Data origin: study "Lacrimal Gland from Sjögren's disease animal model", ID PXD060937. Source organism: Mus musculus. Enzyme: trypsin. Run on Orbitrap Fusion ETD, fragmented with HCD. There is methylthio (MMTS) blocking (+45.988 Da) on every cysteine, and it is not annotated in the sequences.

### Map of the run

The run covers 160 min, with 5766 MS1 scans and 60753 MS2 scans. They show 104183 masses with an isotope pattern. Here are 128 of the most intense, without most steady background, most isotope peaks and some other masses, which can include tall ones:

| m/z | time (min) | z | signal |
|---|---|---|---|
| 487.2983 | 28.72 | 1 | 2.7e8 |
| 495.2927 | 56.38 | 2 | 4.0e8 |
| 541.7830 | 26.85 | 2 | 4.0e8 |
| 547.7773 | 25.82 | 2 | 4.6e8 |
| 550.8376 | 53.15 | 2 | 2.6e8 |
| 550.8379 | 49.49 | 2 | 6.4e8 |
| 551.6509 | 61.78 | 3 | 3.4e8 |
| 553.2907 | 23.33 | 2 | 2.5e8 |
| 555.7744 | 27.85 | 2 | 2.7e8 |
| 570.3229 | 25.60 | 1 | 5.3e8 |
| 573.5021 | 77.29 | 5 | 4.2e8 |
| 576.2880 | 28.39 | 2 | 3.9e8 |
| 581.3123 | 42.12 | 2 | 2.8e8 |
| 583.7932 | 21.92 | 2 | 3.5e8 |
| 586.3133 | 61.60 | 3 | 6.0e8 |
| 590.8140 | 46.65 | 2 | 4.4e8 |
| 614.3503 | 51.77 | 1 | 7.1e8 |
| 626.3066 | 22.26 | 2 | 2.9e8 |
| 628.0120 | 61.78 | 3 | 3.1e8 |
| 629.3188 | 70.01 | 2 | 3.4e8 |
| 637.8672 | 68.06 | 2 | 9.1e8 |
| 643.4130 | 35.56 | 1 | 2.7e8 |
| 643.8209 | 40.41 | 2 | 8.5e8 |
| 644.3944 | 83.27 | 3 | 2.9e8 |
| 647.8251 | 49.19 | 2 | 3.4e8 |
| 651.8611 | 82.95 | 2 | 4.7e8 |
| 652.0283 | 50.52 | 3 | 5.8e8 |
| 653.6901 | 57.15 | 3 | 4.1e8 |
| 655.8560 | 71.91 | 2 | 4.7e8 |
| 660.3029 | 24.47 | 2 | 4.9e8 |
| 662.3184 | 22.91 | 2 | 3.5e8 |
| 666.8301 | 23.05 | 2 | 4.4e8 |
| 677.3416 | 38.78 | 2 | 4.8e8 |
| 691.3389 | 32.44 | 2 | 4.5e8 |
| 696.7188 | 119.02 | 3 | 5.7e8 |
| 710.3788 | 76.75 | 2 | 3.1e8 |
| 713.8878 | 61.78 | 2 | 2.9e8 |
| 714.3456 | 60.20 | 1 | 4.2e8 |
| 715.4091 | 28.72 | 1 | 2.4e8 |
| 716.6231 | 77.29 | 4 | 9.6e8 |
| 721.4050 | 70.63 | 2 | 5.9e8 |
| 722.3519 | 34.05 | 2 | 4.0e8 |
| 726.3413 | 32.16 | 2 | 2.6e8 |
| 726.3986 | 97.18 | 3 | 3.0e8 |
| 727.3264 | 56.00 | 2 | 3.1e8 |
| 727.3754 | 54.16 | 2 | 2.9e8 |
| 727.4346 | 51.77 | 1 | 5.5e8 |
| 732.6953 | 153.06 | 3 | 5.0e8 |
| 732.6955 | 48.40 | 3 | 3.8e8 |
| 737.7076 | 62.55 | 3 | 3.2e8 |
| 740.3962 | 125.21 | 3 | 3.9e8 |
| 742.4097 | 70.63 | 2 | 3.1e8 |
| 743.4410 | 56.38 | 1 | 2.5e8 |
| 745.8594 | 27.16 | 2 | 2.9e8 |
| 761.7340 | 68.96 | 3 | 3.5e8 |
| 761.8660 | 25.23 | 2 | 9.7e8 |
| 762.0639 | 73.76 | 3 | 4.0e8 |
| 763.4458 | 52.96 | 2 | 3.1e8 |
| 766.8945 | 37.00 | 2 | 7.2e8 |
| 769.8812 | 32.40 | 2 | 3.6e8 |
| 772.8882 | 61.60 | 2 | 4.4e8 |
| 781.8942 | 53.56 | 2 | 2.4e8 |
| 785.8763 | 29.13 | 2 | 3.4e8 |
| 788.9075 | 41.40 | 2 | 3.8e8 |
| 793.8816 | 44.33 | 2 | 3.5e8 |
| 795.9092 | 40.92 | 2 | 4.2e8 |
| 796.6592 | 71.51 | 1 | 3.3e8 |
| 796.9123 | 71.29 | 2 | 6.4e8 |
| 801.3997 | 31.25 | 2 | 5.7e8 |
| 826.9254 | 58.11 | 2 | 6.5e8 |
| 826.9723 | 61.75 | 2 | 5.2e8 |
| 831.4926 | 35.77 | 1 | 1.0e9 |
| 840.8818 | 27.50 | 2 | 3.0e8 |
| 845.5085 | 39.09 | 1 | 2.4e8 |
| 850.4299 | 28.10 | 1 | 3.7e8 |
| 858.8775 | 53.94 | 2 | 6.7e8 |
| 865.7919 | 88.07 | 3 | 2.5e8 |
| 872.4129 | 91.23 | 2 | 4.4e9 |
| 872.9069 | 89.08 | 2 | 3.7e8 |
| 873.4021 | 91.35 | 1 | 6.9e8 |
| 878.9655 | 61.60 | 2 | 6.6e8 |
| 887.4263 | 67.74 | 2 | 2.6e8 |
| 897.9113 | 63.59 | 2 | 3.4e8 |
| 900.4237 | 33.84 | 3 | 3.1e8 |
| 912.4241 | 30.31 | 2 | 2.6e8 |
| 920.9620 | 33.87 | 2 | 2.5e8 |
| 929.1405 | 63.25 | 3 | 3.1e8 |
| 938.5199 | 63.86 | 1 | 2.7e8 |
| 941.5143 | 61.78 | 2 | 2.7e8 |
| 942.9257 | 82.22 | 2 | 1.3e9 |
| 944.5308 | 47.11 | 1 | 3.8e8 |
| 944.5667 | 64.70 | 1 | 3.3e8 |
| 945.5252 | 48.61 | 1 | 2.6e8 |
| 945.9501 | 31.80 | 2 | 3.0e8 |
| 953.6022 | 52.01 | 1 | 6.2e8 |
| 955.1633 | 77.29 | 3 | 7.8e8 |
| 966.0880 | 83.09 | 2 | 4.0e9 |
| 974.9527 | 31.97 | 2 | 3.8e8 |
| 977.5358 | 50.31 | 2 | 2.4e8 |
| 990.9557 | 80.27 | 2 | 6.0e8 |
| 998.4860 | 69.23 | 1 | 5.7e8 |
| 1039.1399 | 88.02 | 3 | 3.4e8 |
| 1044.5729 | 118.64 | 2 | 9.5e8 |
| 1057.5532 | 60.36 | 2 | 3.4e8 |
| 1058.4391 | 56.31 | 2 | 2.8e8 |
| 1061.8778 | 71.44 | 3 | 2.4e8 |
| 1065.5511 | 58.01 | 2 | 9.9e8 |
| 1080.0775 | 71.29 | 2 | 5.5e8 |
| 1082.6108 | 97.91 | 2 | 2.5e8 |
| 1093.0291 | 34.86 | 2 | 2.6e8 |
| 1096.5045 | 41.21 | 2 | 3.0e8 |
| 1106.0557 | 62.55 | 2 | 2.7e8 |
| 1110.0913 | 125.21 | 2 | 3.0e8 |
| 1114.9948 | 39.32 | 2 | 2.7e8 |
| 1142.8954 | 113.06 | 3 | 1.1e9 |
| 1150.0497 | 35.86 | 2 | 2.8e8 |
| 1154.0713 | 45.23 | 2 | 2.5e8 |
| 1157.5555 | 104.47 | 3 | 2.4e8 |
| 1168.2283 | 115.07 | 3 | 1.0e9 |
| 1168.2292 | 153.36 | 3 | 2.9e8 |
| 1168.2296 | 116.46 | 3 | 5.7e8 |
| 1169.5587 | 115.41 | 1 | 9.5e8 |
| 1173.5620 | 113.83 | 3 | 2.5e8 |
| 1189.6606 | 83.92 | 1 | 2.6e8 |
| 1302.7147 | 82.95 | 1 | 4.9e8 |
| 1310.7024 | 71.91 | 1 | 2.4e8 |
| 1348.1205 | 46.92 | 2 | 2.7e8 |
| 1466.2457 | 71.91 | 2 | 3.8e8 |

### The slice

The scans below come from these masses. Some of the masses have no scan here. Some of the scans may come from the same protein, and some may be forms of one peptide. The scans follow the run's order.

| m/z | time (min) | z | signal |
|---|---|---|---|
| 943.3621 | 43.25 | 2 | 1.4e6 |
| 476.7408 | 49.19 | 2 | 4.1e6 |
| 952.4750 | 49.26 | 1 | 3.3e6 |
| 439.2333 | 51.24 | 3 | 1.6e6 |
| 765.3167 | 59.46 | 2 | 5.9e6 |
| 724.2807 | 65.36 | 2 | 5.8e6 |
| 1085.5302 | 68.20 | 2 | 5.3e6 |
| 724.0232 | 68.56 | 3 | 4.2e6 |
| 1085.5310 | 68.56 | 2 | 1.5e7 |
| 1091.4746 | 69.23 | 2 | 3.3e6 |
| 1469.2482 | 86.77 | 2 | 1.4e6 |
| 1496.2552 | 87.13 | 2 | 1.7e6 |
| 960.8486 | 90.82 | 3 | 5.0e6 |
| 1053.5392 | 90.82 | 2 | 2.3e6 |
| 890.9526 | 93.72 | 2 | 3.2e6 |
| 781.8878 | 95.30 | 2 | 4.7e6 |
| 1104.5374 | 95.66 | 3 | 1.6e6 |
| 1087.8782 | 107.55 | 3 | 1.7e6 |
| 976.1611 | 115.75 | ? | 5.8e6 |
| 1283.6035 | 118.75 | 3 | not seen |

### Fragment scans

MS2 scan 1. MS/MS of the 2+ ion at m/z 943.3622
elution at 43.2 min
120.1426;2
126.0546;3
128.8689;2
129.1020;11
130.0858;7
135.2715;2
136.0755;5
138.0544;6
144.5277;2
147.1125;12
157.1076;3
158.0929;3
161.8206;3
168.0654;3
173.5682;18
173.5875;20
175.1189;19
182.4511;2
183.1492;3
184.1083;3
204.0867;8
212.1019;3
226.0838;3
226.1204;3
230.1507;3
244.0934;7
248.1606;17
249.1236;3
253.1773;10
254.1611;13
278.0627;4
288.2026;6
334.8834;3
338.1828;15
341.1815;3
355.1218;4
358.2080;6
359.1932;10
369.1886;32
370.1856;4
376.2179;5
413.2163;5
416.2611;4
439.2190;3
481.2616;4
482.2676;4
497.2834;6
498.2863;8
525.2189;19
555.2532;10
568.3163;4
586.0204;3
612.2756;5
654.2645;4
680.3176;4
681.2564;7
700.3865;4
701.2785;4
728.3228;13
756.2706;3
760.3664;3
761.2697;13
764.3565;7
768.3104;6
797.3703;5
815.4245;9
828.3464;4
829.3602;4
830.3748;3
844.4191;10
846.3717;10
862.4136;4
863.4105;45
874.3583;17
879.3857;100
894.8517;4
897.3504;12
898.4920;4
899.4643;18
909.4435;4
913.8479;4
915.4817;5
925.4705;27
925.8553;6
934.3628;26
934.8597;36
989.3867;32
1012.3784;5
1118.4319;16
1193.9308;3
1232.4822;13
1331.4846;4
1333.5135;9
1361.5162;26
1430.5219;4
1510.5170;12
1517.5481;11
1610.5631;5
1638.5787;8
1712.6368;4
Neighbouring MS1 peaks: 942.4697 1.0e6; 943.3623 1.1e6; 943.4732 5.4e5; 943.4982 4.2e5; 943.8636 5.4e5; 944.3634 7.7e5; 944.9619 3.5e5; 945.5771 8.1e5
Assignments: 934.8597 -> p-NH3^2, 369.1886 -> b(3), 989.3867 -> b(9), 1361.5162 -> b(12), 934.3628 -> p-H2O^2, 525.2189 -> y(4), 248.1606 -> y(2), 874.3583 -> b(8), 1118.4319 -> b(10), 1232.4822 -> b(11), 254.1611 -> b(2), 761.2697 -> b(7), 897.3504 -> y(7), 147.1125 -> y(1), 1510.5170 -> b(13), 1517.5481 -> y(13), 129.1020 -> y(1)-H2O, 555.2532 -> b(5), 359.1932 -> y(3)-NH3, 1333.5135 -> a(12), 1638.5787 -> b(14), 130.0858 -> y(1)-NH3, 681.2564 -> b(12)^2, 244.0934 -> int. EN, 358.2080 -> y(3)-H2O, 768.3104 -> y(6), 376.2179 -> y(3), 612.2756 -> b(6), 1012.3784 -> y(8), 1331.4846 -> y(11), 654.2645 -> y(5), 278.0627 -> int. CQ, 226.0838 -> int. EN-H2O, 230.1507 -> y(2)-H2O
Interpretation: RPDGEGCIDENECQTK (0.99)

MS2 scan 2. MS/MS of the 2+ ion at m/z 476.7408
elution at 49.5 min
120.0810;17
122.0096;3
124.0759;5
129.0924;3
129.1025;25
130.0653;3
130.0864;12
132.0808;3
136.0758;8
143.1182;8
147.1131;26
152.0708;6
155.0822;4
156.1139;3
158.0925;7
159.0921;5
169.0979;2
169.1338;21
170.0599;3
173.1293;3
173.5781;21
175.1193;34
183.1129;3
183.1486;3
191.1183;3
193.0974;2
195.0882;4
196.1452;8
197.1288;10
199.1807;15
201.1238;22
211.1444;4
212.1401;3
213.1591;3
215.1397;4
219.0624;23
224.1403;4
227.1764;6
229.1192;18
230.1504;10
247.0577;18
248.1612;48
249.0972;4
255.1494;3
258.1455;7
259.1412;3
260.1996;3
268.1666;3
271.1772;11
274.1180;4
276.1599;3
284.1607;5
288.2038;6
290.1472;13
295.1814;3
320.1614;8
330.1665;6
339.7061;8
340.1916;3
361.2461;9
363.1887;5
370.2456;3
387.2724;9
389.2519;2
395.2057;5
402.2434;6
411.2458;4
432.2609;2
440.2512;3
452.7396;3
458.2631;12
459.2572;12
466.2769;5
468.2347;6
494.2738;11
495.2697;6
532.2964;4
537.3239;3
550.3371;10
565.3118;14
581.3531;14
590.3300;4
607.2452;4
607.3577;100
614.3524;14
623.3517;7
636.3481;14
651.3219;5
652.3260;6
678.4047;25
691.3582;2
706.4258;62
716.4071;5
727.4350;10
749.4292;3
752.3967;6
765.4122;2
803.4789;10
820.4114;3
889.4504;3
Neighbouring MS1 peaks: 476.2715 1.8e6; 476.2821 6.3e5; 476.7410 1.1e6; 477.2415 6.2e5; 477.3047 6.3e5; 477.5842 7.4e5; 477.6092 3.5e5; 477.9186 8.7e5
Assignments: 607.3577 -> y(5), 706.4258 -> y(6), 175.1193 -> y(1), 219.0624 -> a(2), 247.0577 -> b(2), 271.1772 -> y(2)-NH3, 550.3371 -> y(4), 803.4789 -> y(7), 387.2724 -> y(3), 136.0758 -> immonium Y, 320.1614 -> int. VGY, 158.0925 -> y(1)-NH3, 288.2038 -> y(2), 402.2434 -> y(7)^2, 590.3300 -> y(5)-NH3, 122.0096 -> a(1), 370.2456 -> y(3)-NH3
Interpretation: CPVGYVLR (0.99)

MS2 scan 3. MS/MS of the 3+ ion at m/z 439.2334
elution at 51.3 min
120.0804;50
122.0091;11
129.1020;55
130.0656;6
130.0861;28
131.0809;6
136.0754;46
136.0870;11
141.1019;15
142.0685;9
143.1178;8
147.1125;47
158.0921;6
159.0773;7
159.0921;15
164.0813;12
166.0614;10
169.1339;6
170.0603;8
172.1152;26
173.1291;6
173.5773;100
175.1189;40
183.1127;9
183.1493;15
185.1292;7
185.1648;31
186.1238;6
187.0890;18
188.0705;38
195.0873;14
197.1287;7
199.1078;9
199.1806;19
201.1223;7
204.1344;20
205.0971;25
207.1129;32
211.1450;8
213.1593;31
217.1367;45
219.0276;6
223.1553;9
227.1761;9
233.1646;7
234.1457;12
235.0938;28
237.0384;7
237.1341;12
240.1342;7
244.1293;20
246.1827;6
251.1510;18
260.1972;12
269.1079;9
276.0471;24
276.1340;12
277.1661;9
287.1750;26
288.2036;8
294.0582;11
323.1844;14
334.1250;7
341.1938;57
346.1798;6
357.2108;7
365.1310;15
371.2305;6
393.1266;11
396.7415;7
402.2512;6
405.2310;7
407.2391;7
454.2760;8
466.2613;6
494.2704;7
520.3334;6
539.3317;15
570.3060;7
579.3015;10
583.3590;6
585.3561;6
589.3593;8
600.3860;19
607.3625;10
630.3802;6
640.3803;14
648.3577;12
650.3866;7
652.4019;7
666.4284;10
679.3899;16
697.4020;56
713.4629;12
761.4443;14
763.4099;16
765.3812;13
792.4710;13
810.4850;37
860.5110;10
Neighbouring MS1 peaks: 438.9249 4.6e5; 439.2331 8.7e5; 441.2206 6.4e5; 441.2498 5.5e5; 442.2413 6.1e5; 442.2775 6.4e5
Assignments: 341.1938 -> y(3), 697.4020 -> y(7), 129.1020 -> y(1)-H2O, 147.1125 -> y(1), 810.4850 -> y(8), 235.0938 -> a(2), 130.0861 -> y(1)-NH3, 276.0471 -> int. CSG-H2O, 204.1344 -> y(2), 244.1293 -> int. SGV, 679.3899 -> y(7)-H2O, 539.3317 -> y(5), 640.3803 -> y(6), 323.1844 -> y(3)-H2O, 792.4710 -> y(8)-H2O, 393.1266 -> int. CSGV, 294.0582 -> int. CSG, 396.7415 -> y(8)-H2O^2, 186.1238 -> y(2)-H2O, 371.2305 -> int. VLGT
Interpretation: LCSGVLGTVVHGK (0.98)

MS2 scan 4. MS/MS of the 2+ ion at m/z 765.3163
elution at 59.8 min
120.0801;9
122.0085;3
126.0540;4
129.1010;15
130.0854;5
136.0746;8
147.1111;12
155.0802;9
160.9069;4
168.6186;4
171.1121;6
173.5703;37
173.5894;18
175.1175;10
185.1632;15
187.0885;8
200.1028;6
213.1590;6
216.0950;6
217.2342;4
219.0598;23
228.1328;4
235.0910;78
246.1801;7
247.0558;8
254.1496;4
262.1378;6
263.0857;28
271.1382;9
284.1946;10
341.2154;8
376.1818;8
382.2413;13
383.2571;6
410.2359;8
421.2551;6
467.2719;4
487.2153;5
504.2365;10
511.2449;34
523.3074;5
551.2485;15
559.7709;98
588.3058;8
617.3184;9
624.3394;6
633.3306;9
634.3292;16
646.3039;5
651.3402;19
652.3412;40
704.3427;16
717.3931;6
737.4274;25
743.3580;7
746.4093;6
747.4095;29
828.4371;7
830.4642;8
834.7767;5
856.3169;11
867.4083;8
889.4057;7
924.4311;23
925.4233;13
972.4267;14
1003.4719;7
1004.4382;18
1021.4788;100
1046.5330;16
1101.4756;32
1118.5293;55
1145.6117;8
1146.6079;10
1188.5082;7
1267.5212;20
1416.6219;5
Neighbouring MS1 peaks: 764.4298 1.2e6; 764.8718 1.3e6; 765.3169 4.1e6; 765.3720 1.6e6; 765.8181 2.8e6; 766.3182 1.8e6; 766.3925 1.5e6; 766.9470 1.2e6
Assignments: 1021.4788 -> y(9), 559.7709 -> y(10)^2, 235.0910 -> a(2), 1118.5293 -> y(10), 511.2449 -> y(9)^2, 263.0857 -> b(2), 219.0598 -> int. CP-CO, 924.4311 -> y(8), 1267.5212 -> y(11), 704.3427 -> y(6), 129.1010 -> y(1)-H2O, 551.2485 -> y(10)-NH3^2, 147.1111 -> y(1), 504.2365 -> y(4), 617.3184 -> y(5), 155.0802 -> int. PG, 376.1818 -> y(3), 136.0746 -> immonium Y, 247.0558 -> int. CP, 867.4083 -> y(7), 1003.4719 -> y(9)-H2O, 262.1378 -> y(2), 130.0854 -> y(1)-NH3, 487.2153 -> y(4)-NH3, 122.0085 -> a(1)
Interpretation: CICPPGYSLQNDK (0.99)

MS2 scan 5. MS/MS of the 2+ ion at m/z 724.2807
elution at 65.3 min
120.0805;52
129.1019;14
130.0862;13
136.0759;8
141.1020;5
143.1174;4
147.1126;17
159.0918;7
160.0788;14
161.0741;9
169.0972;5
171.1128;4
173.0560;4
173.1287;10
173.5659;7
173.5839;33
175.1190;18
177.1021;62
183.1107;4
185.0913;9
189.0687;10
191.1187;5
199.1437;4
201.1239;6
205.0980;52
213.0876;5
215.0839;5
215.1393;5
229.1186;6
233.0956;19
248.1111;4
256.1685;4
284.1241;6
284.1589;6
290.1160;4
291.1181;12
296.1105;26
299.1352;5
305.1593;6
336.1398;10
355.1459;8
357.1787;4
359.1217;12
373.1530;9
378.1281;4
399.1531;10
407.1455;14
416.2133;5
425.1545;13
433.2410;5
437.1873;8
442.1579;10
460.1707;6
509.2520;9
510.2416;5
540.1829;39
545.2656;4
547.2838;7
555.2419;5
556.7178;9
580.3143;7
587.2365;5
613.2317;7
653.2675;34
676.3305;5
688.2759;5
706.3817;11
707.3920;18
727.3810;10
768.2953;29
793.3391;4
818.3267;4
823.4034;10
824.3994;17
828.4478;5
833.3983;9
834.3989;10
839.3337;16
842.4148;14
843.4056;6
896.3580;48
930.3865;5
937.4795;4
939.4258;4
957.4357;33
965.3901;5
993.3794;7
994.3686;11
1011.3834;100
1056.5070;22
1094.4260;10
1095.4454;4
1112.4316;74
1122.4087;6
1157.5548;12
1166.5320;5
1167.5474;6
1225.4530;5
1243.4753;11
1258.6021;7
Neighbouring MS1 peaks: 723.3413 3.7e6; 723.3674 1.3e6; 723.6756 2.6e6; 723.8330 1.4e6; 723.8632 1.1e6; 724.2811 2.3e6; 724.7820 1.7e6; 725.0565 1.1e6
Assignments: 1011.3834 -> y(9), 1112.4316 -> y(10), 177.1021 -> a(2), 205.0980 -> b(2), 120.0805 -> immonium F, 896.3580 -> y(8), 540.1829 -> y(4), 653.2675 -> y(5), 768.2953 -> y(6), 296.1105 -> y(2), 233.0956 -> int. MT, 147.1126 -> y(1), 839.3337 -> y(7), 407.1455 -> y(3)-H2O, 129.1019 -> y(1)-H2O, 425.1545 -> y(3), 130.0862 -> y(1)-NH3, 359.1217 -> int. N[+0.9840]GAD, 1243.4753 -> y(11), 1094.4260 -> y(10)-H2O, 336.1398 -> b(3), 556.7178 -> y(10)^2, 437.1873 -> b(4), 993.3794 -> y(9)-H2O, 613.2317 -> y(11)-H2O^2, 201.1239 -> int. DI-CO, 229.1186 -> int. DI, 1225.4530 -> y(11)-H2O, 173.0560 -> int. N[+0.9840]G, 357.1787 -> int. GADI
Interpretation: GFMTN[+0.9840]GADIDECK (0.99)

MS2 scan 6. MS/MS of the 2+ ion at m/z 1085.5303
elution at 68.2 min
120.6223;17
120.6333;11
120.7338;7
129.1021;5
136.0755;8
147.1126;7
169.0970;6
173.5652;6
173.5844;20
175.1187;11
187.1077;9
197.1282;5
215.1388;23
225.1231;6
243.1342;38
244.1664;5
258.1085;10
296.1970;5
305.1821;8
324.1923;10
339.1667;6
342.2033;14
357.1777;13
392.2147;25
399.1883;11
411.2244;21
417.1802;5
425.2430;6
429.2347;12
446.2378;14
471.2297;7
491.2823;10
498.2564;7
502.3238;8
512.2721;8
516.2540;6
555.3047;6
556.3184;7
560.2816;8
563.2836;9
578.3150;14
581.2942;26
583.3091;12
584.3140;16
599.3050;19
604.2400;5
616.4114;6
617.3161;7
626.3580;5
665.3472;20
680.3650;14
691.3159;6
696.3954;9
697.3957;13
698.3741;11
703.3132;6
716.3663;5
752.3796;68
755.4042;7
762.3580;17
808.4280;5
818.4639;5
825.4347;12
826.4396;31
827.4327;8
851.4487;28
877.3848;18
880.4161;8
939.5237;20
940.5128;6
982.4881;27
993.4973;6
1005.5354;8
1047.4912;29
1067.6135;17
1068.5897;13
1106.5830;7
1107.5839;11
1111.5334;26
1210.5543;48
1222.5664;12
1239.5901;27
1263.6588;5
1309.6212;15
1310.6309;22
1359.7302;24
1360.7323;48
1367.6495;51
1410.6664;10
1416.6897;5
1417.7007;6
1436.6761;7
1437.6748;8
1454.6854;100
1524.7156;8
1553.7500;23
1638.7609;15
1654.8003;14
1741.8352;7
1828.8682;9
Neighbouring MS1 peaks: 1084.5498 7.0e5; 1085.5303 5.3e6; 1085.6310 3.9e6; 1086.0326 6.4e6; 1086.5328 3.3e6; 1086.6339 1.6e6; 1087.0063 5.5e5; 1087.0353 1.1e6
Assignments: 1454.6854 -> y(15), 752.3796 -> y(8), 1367.6495 -> y(14), 243.1342 -> b(2), 851.4487 -> y(9), 982.4881 -> y(10), 1239.5901 -> y(12), 1111.5334 -> y(11), 392.2147 -> y(4), 215.1388 -> a(2), 1553.7500 -> y(16), 1310.6309 -> y(13), 411.2244 -> b(4)-H2O, 665.3472 -> y(7), 599.3050 -> b(6)-H2O, 342.2033 -> b(3), 578.3150 -> y(6), 1654.8003 -> y(17), 429.2347 -> b(4), 1222.5664 -> y(12)-NH3, 698.3741 -> b(7)-H2O, 258.1085 -> int. QE, 324.1923 -> b(3)-H2O, 491.2823 -> y(5), 187.1077 -> int. VS, 1828.8682 -> y(19), 1437.6748 -> y(15)-H2O M+1, 305.1821 -> y(3), 617.3161 -> b(6), 1436.6761 -> y(15)-H2O, 147.1126 -> y(1), 498.2564 -> b(5)-H2O, 1741.8352 -> y(18), 225.1231 -> b(2)-H2O, 169.0970 -> int. VS-H2O, 129.1021 -> y(1)-H2O
Interpretation: ELVSSTVSGAQEMVSSSVSSAK (0.99)
Probable second peptide in the scan: ETFGVNNTVYGIDAMNPSSR, charge 2, m/z 1086.50; its peaks: 175.1187 -> y(1), 446.2378 -> y(4), 560.2816 -> y(5), 691.3159 -> y(6), 762.3580 -> y(7), 877.3848 -> y(8), 1047.4912 -> y(10), 1210.5543 -> y(11), 1309.6212 -> y(12), 1410.6664 -> y(13), 1524.7156 -> y(14), 1638.7609 -> y(15)

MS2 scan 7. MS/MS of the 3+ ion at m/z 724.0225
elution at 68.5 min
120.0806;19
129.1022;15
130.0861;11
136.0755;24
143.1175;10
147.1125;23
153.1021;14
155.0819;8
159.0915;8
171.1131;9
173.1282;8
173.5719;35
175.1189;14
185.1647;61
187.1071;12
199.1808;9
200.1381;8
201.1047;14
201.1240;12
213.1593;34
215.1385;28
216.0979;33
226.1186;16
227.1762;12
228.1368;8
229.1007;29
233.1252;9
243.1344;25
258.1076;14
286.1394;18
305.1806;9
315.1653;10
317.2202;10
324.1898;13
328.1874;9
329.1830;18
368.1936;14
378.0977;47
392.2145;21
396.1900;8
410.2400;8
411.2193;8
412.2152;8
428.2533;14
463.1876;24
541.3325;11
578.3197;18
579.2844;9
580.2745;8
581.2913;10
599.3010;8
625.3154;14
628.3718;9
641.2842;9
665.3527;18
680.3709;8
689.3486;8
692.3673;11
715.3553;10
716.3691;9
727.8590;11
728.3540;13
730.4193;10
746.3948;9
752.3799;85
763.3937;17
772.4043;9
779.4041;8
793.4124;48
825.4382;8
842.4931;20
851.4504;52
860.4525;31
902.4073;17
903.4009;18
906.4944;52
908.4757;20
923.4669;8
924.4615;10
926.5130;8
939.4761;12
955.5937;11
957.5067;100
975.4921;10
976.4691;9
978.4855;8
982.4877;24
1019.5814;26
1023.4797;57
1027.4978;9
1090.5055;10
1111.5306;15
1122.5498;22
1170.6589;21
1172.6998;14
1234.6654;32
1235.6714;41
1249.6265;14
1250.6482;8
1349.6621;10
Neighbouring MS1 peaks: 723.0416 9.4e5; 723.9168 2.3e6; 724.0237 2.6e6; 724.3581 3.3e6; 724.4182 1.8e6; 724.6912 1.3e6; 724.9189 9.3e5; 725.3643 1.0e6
The same neutral mass as scan 6, at another charge and at about the same time. Recurring here: scan 6's y(3), y(4), y(6), y(7), y(8), y(9), y(10) and y(11).
Assignments: 752.3799 -> y(8), 851.4504 -> y(9), 216.0979 -> int. SGA, 860.4525 -> b(9), 215.1385 -> a(2), 243.1344 -> b(2), 982.4877 -> y(10), 147.1125 -> y(1), 392.2145 -> y(4), 578.3197 -> y(6), 665.3527 -> y(7), 129.1022 -> y(1)-H2O, 1111.5306 -> y(11), 324.1898 -> b(3)-H2O, 201.1240 -> y(2)-NH3, 130.0861 -> y(1)-NH3, 1349.6621 -> y(14)-H2O, 315.1653 -> int. VSGA, 305.1806 -> y(3), 599.3010 -> b(6)-H2O, 411.2193 -> b(4)-H2O, 200.1381 -> y(2)-H2O
Interpretation: ELVSSTVSGAQEMVSSSVSSAK (0.99)

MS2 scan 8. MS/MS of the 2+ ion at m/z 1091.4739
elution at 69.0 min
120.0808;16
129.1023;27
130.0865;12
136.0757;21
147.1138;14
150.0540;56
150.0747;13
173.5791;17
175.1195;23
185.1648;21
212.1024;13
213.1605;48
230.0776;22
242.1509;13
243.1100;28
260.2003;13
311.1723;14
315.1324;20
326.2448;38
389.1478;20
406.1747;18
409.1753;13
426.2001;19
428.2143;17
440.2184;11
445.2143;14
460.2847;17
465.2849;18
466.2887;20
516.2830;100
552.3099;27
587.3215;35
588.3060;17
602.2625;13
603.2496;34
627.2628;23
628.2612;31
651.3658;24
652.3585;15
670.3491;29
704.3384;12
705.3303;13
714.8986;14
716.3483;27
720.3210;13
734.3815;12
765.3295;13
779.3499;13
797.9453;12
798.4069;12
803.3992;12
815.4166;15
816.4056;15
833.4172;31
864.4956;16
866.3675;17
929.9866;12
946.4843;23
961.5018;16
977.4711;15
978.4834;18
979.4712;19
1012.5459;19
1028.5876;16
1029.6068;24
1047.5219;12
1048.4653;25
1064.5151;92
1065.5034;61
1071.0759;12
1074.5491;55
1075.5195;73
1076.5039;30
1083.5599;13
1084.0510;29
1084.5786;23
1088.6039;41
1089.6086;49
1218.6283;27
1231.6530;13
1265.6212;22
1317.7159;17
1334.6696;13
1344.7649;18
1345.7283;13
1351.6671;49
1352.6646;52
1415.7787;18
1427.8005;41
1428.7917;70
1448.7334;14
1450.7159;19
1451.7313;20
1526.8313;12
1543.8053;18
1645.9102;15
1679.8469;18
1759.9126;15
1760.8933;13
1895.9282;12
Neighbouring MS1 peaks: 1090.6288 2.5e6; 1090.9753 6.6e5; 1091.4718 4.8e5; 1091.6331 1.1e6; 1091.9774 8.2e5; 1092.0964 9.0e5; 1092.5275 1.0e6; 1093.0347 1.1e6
Assignments: no ion series assigned
Interpretation: unassigned

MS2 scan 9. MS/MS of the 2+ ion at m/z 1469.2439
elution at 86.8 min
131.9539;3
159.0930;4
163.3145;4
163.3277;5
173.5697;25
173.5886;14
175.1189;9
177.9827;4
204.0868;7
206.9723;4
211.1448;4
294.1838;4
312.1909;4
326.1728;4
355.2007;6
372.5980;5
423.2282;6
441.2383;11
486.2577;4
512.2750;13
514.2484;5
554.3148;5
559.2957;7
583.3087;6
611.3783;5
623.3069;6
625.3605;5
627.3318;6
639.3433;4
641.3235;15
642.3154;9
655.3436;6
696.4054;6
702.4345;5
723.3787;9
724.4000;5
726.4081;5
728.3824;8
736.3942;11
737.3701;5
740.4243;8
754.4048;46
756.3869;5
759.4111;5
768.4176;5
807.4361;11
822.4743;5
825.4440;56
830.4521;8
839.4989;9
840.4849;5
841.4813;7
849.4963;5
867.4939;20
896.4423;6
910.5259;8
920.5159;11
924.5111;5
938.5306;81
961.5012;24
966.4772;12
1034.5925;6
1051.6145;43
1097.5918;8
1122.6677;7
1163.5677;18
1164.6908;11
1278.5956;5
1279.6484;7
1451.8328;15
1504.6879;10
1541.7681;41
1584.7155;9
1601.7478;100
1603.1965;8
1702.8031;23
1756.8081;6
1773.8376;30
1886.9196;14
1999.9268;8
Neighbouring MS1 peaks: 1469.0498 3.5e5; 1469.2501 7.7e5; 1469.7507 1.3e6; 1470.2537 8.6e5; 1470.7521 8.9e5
Assignments: 1601.7478 -> y(14), 938.5306 -> b(9), 754.4048 -> b(7), 1051.6145 -> b(10), 1773.8376 -> y(16), 961.5012 -> y(8), 1702.8031 -> y(15), 867.4939 -> b(8), 1163.5677 -> y(10), 641.3235 -> int. PLTEAE, 1886.9196 -> y(17), 512.2750 -> int. PLTEA, 736.3942 -> b(7)-H2O, 1164.6908 -> b(11), 441.2383 -> int. PLTE, 920.5159 -> b(9)-H2O, 1504.6879 -> y(13), 175.1189 -> y(1), 839.4989 -> a(8), 1584.7155 -> y(14)-NH3, 830.4521 -> y(7), 559.2957 -> y(4), 655.3436 -> y(5)-NH3, 1756.8081 -> y(16)-NH3, 726.4081 -> a(7), 625.3605 -> b(6), 849.4963 -> b(8)-H2O, 554.3148 -> b(5), 1278.5956 -> y(11), 759.4111 -> y(6), 211.1448 -> b(2)
Interpretation: LPLTEAELALIATPPEDSDMASLQQQR (0.98)

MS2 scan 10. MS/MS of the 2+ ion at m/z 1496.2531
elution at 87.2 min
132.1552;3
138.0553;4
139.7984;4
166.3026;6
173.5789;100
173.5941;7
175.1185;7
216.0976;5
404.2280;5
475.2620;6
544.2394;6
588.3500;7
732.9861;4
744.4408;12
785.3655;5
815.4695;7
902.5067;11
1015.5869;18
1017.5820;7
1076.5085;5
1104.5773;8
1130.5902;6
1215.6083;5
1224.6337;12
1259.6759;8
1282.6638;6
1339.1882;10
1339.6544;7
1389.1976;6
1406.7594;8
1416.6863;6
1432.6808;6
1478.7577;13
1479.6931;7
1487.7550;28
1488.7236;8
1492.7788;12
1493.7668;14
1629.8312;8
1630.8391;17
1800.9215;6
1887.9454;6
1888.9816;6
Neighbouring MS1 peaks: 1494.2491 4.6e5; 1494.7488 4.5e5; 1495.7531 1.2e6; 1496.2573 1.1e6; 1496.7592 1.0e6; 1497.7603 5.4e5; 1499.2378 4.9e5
Assignments: 1487.7550 -> p-NH3^2, 1015.5869 -> y(10), 1630.8391 -> y(15), 1493.7668 -> y(14), 744.4408 -> y(7), 1224.6337 -> y(23)^2, 902.5067 -> y(9), 1339.1882 -> y(25)^2, 1259.6759 -> y(12), 815.4695 -> y(8), 588.3500 -> y(5), 175.1185 -> y(1), 544.2394 -> b(5), 475.2620 -> y(4), 1800.9215 -> y(17), 1887.9454 -> y(18), 1215.6083 -> y(23)-H2O^2, 404.2280 -> y(3), 216.0976 -> b(2), 785.3655 -> b(7)
Interpretation: SQVNDLQATFSGIHSFQ[+0.9840]DLSAGVLAQTR (0.85)

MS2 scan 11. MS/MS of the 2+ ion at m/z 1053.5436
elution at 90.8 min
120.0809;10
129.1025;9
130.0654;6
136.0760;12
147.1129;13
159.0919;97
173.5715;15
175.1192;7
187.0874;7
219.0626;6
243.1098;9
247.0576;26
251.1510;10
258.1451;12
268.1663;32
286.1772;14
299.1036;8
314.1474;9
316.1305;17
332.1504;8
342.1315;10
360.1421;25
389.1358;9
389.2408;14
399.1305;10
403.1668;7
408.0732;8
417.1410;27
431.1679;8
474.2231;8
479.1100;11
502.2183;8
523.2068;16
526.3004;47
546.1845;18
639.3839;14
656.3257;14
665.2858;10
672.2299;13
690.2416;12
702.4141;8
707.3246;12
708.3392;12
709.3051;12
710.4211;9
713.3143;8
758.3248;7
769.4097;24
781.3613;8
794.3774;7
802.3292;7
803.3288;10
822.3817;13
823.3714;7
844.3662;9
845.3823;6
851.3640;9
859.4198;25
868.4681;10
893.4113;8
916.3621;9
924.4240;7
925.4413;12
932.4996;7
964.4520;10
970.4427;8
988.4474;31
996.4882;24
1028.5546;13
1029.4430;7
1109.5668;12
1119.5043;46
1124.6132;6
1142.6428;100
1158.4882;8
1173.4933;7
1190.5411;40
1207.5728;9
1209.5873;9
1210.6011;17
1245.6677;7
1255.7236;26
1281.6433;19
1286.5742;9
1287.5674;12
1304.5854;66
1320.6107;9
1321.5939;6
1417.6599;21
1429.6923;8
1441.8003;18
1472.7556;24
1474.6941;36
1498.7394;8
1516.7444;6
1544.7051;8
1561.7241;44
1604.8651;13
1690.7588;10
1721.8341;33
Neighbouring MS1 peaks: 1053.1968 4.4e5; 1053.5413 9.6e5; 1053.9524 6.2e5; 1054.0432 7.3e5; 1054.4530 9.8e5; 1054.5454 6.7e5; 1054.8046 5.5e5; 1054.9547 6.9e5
Assignments: 1142.6428 -> y(10), 159.0919 -> immonium W, 1255.7236 -> y(11), 360.1421 -> int. PCI, 1441.8003 -> y(12), 523.2068 -> int. PCIY, 656.3257 -> int. PLTESQ, 1028.5546 -> y(9)-NH3, 147.1129 -> y(1), 1604.8651 -> y(13), 258.1451 -> y(2)-NH3, 136.0760 -> immonium Y, 964.4520 -> b(8), 665.2858 -> b(6), 851.3640 -> b(7), 129.1025 -> y(1)-H2O, 389.1358 -> b(4), 502.2183 -> b(5), 702.4141 -> y(6), 474.2231 -> a(5), 932.4996 -> y(8), 1124.6132 -> y(10)-H2O
Interpretation: AAPCIYWLPLTESQIVQK (0.90)
Probable second peptide in the scan: DDWESGLNAMECALHLEK, charge 2, m/z 1053.95; its peaks: 389.2408 -> y(3), 417.1410 -> b(3), 526.3004 -> y(4), 546.1845 -> b(4), 639.3839 -> y(5), 690.2416 -> b(6), 710.4211 -> y(6), 859.4198 -> y(7), 1119.5043 -> y(9), 1190.5411 -> y(10), 1304.5854 -> y(11), 1417.6599 -> y(12), 1474.6941 -> y(13), 1561.7241 -> y(14), 1690.7588 -> y(15)

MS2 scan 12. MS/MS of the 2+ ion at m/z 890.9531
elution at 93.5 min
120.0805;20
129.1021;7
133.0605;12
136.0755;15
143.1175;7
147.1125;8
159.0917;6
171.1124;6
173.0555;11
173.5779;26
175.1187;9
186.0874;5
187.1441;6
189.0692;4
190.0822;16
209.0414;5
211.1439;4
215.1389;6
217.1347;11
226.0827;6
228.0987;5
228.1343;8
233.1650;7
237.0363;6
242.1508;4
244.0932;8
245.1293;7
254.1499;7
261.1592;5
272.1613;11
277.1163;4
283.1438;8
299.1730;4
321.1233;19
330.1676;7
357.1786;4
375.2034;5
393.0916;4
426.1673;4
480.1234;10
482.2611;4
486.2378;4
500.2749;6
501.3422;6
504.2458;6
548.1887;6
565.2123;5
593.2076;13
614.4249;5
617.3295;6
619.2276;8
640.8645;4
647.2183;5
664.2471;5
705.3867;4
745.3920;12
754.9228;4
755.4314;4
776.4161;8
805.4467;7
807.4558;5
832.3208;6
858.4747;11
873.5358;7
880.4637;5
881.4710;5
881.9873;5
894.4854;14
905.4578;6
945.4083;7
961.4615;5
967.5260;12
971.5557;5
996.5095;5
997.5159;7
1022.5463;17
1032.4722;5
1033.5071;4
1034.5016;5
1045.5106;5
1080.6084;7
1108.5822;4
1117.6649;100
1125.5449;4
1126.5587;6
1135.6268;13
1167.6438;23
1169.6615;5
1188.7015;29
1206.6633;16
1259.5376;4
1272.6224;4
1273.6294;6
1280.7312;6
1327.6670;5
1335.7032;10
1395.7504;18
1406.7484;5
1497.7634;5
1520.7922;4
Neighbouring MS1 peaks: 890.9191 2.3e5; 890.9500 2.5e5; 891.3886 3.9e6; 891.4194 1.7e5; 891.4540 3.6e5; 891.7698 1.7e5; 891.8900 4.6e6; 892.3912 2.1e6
Assignments: 1117.6649 -> y(10), 1188.7015 -> y(11), 120.0805 -> immonium F, 593.2076 -> b(5), 480.1234 -> b(4), 147.1125 -> y(1), 129.1021 -> y(1)-H2O, 873.5358 -> y(8), 617.3295 -> int. PFSTAL, 237.0363 -> b(2), 501.3422 -> y(4), 504.2458 -> int. PFSTA, 565.2123 -> a(5), 614.4249 -> y(5), 209.0414 -> a(2), 647.2183 -> b(6)-NH3, 664.2471 -> b(6), 393.0916 -> int. CEN, 357.1786 -> int. ENL, 299.1730 -> int. NLA
Interpretation: SCENLAPFSTALQLLK (0.99)

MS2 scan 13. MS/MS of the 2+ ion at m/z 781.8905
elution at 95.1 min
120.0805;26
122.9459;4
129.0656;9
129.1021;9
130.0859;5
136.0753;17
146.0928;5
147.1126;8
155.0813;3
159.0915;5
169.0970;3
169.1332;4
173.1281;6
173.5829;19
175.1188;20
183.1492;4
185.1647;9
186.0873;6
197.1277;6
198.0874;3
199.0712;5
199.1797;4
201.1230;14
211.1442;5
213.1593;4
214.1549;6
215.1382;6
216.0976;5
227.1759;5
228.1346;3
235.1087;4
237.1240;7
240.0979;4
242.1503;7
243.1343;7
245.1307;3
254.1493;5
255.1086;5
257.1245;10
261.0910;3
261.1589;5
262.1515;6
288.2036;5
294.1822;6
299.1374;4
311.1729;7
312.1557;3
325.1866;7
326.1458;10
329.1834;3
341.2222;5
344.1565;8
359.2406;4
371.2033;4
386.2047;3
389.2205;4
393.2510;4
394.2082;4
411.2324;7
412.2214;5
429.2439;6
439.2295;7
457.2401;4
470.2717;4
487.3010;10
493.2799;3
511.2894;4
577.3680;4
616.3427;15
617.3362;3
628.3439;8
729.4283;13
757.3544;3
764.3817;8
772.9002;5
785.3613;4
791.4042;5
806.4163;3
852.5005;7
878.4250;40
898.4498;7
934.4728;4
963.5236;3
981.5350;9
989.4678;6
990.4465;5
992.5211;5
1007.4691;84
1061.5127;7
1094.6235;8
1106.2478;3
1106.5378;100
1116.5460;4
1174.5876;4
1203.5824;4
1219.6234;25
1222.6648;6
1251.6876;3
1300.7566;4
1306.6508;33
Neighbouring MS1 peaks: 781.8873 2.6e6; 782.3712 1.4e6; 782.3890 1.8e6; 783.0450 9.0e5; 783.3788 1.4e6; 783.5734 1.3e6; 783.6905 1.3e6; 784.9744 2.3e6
Assignments: 1106.5378 -> y(9), 1007.4691 -> y(8), 878.4250 -> y(7), 1306.6508 -> y(11), 1219.6234 -> y(10), 175.1188 -> y(1), 616.3427 -> y(5), 201.1230 -> int. SL, 729.4283 -> y(6), 326.1458 -> b(4)-H2O, 257.1245 -> b(3), 487.3010 -> y(4), 185.1647 -> int. LV-CO, 129.0656 -> b(2), 344.1565 -> b(4), 311.1729 -> int. QSL-H2O, 243.1343 -> int. LE, 439.2295 -> b(5)-H2O, 173.1281 -> int. SL-CO, 989.4678 -> y(8)-H2O, 429.2439 -> a(5), 186.0873 -> int. GQ, 215.1382 -> int. LE-CO, 990.4465 -> y(8)-NH3, 288.2036 -> y(2), 216.0976 -> int. QS, 359.2406 -> y(3), 457.2401 -> b(5), 470.2717 -> y(4)-NH3, 213.1593 -> int. LV, 240.0979 -> b(3)-NH3, 329.1834 -> int. QSL, 198.0874 -> int. QS-H2O, 386.2047 -> int. GQSL
Interpretation: AGQSLVECLEQALR (0.99)

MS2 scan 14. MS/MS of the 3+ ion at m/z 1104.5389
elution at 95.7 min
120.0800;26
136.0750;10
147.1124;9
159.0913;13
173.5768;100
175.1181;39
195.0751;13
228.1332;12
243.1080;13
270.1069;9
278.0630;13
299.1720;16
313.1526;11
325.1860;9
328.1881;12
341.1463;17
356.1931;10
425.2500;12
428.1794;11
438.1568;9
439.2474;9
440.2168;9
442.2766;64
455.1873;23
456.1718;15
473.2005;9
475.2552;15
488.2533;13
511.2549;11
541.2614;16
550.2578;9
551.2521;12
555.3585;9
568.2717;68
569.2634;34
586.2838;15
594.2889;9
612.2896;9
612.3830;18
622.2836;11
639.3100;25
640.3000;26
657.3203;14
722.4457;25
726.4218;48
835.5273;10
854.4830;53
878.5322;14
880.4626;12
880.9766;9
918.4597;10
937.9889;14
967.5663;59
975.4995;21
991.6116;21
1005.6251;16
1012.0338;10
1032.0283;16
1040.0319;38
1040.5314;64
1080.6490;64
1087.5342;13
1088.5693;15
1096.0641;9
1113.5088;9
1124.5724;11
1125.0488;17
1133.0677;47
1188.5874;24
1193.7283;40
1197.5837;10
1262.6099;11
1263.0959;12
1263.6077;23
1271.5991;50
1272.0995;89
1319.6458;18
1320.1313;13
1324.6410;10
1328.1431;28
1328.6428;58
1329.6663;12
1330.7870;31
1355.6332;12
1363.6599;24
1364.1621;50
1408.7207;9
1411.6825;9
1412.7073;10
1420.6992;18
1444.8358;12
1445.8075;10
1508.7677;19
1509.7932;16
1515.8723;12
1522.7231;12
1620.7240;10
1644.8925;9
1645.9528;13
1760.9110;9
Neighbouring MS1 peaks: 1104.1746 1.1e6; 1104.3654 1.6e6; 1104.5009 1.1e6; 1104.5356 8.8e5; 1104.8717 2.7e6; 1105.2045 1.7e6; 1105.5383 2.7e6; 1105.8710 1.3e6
Assignments: 1272.0995 -> y(22)^2 M+1, 568.2717 -> b(6)-H2O, 1080.6490 -> y(10), 442.2766 -> y(4), 1040.5314 -> y(19)^2 M+1, 967.5663 -> y(9), 1328.6428 -> y(23)^2 M+1, 854.4830 -> y(8), 1364.1621 -> y(24)^2 M+1, 1271.5991 -> y(22)^2, 726.4218 -> y(7), 1133.0677 -> y(20)^2, 1193.7283 -> y(11), 175.1181 -> y(1), 1040.0319 -> y(19)^2, 569.2634 -> b(6)-NH3, 1330.7870 -> y(12), 1328.1431 -> y(23)^2, 120.0800 -> immonium F, 640.3000 -> b(7)-NH3, 639.3100 -> b(7)-H2O, 1363.6599 -> y(24)^2, 1188.5874 -> y(21)-NH3^2, 1263.6077 -> y(22)-NH3^2 M+1, 455.1873 -> b(5)-H2O, 612.3830 -> y(6), 1319.6458 -> y(23)-NH3^2, 341.1463 -> b(4)-H2O, 299.1720 -> int. ANL, 456.1718 -> b(5)-NH3, 586.2838 -> b(6), 657.3203 -> b(7), 937.9889 -> y(17)^2, 278.0630 -> int. CQ, 243.1080 -> int. QN, 159.0913 -> immonium W, 1444.8358 -> y(13), 425.2500 -> y(4)-NH3, 1515.8723 -> y(14), 1263.0959 -> y(22)-NH3^2, 228.1332 -> int. NL, 880.4626 -> y(16)^2, 1124.5724 -> y(20)-NH3^2, 1262.6099 -> y(22)-H2O^2, 356.1931 -> int. LQN, 1644.8925 -> y(15), 555.3585 -> y(5), 1411.6825 -> y(25)-NH3^2, 270.1069 -> b(3)-H2O, 473.2005 -> b(5)
Interpretation: ETGANLAICQWGFDDEANHLLLQNGLPAVR (0.99)

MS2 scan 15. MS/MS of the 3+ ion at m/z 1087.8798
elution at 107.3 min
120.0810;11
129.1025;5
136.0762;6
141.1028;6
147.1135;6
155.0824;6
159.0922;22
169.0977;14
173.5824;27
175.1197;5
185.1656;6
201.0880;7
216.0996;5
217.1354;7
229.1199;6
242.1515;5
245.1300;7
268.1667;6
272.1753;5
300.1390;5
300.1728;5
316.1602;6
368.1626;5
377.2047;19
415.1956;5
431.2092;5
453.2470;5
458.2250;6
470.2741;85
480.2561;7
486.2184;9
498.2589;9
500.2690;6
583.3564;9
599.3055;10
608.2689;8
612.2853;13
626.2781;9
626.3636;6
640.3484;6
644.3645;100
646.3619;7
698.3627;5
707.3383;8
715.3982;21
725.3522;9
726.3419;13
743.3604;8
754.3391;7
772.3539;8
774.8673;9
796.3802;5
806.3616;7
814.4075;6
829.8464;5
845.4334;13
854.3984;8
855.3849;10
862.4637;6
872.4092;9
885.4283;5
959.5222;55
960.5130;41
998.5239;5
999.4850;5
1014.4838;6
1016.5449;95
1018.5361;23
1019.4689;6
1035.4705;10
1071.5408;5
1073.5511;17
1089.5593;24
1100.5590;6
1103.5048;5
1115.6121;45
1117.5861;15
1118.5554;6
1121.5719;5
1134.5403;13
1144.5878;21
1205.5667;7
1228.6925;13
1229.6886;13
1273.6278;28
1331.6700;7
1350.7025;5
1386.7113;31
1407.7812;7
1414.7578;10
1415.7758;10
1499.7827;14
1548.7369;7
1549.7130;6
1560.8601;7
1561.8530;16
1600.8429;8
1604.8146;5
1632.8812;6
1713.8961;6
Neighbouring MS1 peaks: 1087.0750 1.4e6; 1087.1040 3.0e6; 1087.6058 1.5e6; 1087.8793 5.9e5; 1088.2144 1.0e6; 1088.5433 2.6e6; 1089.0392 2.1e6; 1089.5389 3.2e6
Assignments: 644.3645 -> y(6), 1016.5449 -> y(10), 959.5222 -> y(9), 1115.6121 -> y(11), 159.0922 -> immonium W, 715.3982 -> y(7), 377.2047 -> y(3), 169.0977 -> int. PA, 1229.6886 -> y(12) M+1, 845.4334 -> y(8)-NH3, 1228.6925 -> y(12), 1134.5403 -> b(10), 726.3419 -> b(7)-NH3, 120.0810 -> immonium F, 855.3849 -> b(8)-NH3, 599.3055 -> int. PAMWL, 1035.4705 -> b(9), 1414.7578 -> y(13), 725.3522 -> b(7)-H2O, 626.2781 -> b(6)-H2O, 872.4092 -> b(8), 498.2589 -> int. PGITE, 486.2184 -> int. PAMW, 743.3604 -> b(7), 854.3984 -> b(8)-H2O, 217.1354 -> int. PF-CO, 480.2561 -> y(9)^2, 201.0880 -> b(2), 1205.5667 -> b(11), 245.1300 -> int. PF, 1548.7369 -> b(14), 1713.8961 -> y(16), 147.1135 -> y(1), 136.0762 -> immonium Y, 155.0824 -> int. GP, 229.1199 -> int. LD, 500.2690 -> y(10)-NH3^2, 862.4637 -> y(8), 268.1667 -> int. PGI, 141.1028 -> int. PA-CO, 698.3627 -> y(7)-NH3, 415.1956 -> int. AQNT, 300.1390 -> int. PAM, 998.5239 -> y(10)-H2O, 216.0996 -> int. NT, 431.2092 -> int. MWL, 300.1728 -> int. WL, 272.1753 -> int. WL-CO, 129.1025 -> y(1)-H2O
Interpretation: EALDNTVEYVAQNTPAMWLVGPFAPGITEK (0.99)

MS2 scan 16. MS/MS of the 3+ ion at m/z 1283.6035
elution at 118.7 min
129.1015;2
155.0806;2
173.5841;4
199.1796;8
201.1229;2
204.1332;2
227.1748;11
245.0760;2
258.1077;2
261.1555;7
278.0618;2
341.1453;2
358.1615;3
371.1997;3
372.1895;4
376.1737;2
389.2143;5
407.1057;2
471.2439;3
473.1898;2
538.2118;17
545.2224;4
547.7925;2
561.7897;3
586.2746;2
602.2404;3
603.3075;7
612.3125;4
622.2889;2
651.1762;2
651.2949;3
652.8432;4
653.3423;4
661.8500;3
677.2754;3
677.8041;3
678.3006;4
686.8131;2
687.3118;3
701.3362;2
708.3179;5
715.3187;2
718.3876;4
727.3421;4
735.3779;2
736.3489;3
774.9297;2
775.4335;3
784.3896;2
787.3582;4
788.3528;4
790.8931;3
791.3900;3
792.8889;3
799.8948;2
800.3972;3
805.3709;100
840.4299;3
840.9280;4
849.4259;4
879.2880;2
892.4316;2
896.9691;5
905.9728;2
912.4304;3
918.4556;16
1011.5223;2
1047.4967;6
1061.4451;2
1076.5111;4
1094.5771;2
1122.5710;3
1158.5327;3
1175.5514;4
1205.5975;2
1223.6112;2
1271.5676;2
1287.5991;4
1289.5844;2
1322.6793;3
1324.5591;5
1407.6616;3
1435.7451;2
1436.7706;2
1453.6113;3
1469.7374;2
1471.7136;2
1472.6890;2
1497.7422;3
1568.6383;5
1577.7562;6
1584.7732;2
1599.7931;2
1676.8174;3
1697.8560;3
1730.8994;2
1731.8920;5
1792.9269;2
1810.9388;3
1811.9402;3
Assignments: 805.3709 -> y(8), 538.2118 -> y(5), 918.4556 -> y(9), 227.1748 -> b(2), 199.1796 -> a(2), 261.1555 -> y(3), 1047.4967 -> y(10), 1324.5591 -> y(12), 708.3179 -> y(7), 896.9691 -> b(17)-H2O^2, 1568.6383 -> y(14), 389.2143 -> y(4), 788.3528 -> y(8)-NH3, 849.4259 -> b(16)^2, 545.2224 -> int. PGLCQ, 840.9280 -> b(16)-NH3^2, 1175.5514 -> y(11), 1076.5111 -> b(10), 1287.5991 -> b(12), 372.1895 -> y(4)-NH3, 358.1615 -> b(3)-H2O, 1697.8560 -> b(16), 1811.9402 -> b(17) M+1, 840.4299 -> b(16)-H2O^2, 1497.7422 -> b(14), 800.3972 -> b(15)^2 M+1, 1158.5327 -> y(11)-NH3, 1810.9388 -> b(17), 651.2949 -> y(6), 1453.6113 -> y(13), 791.3900 -> b(15)-NH3^2, 602.2404 -> int. PGLCQG, 471.2439 -> int. ILED, 790.8931 -> b(15)-H2O^2, 258.1077 -> int. QE, 905.9728 -> b(17)^2, 278.0618 -> int. CQ, 799.8948 -> b(15)^2, 473.1898 -> int. EDID, 201.1229 -> int. TV, 341.1453 -> int. PGGE, 245.0760 -> int. ED, 155.0806 -> int. PG, 129.1015 -> y(1)-H2O, 204.1332 -> y(2), 1469.7374 -> a(14), 1792.9269 -> b(17)-H2O, 407.1057 -> int. ECQ, 376.1737 -> b(3)
Interpretation: ILCPGGEGFRPNPITVILEDIDECQELPGLCQGGK (0.99)

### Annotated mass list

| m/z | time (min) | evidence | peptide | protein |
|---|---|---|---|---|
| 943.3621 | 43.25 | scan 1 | RPDGEGCIDENECQTK | Fbn1 |
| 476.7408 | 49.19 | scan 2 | CPVGYVLR | Fbn1 |
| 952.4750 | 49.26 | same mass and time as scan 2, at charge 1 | CPVGYVLR | Fbn1 |
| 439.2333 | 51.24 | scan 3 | LCSGVLGTVVHGK | Mtch2 |
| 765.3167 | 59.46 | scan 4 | CICPPGYSLQNDK | Fbn1 |
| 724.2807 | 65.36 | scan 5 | GFMTN[+0.9840]GADIDECK | Fbn1 |
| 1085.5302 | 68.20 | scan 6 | ELVSSTVSGAQEMVSSSVSSAK | Plin3 |
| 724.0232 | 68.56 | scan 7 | ELVSSTVSGAQEMVSSSVSSAK | Plin3 |
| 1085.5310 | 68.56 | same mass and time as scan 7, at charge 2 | ELVSSTVSGAQEMVSSSVSSAK | Plin3 |
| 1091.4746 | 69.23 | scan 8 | unlabelled | - |
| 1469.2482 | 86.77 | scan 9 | LPLTEAELALIATPPEDSDMASLQQQR | Plin3 |
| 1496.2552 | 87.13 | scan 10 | SQVNDLQATFSGIHSFQ[+0.9840]DLSAGVLAQTR | Plin3 |
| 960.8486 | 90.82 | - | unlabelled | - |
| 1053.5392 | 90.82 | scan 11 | AAPCIYWLPLTESQIVQK | Acin1 |
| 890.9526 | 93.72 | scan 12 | SCENLAPFSTALQLLK | Aimp2 |
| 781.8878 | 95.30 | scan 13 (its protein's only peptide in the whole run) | AGQSLVECLEQALR | Entpd2 (rests on one peptide) |
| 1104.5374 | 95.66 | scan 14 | ETGANLAICQWGFDDEANHLLLQNGLPAVR | Cct5 |
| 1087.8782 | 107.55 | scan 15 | EALDNTVEYVAQNTPAMWLVGPFAPGITEK | Plin3 |
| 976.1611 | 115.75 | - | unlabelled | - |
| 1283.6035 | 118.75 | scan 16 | ILCPGGEGFRPNPITVILEDIDECQELPGLCQGGK | Fbn1 |

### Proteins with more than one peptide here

- Scans 1, 2, 4, 5 and 16: 5 peptides of Fibrillin-1 (Fbn1, Q61554). These scans cover residues 1589-1623, 2000-2012, 2234-2241, 2285-2300 and 2397-2409 of its 2873 residues.
- Scans 6, 7, 9, 10 and 15: 4 peptides of Perilipin-3 (Plin3, Q9DBG5). These scans cover residues 123-144, 208-234, 368-395 and 403-432 of its 437 residues.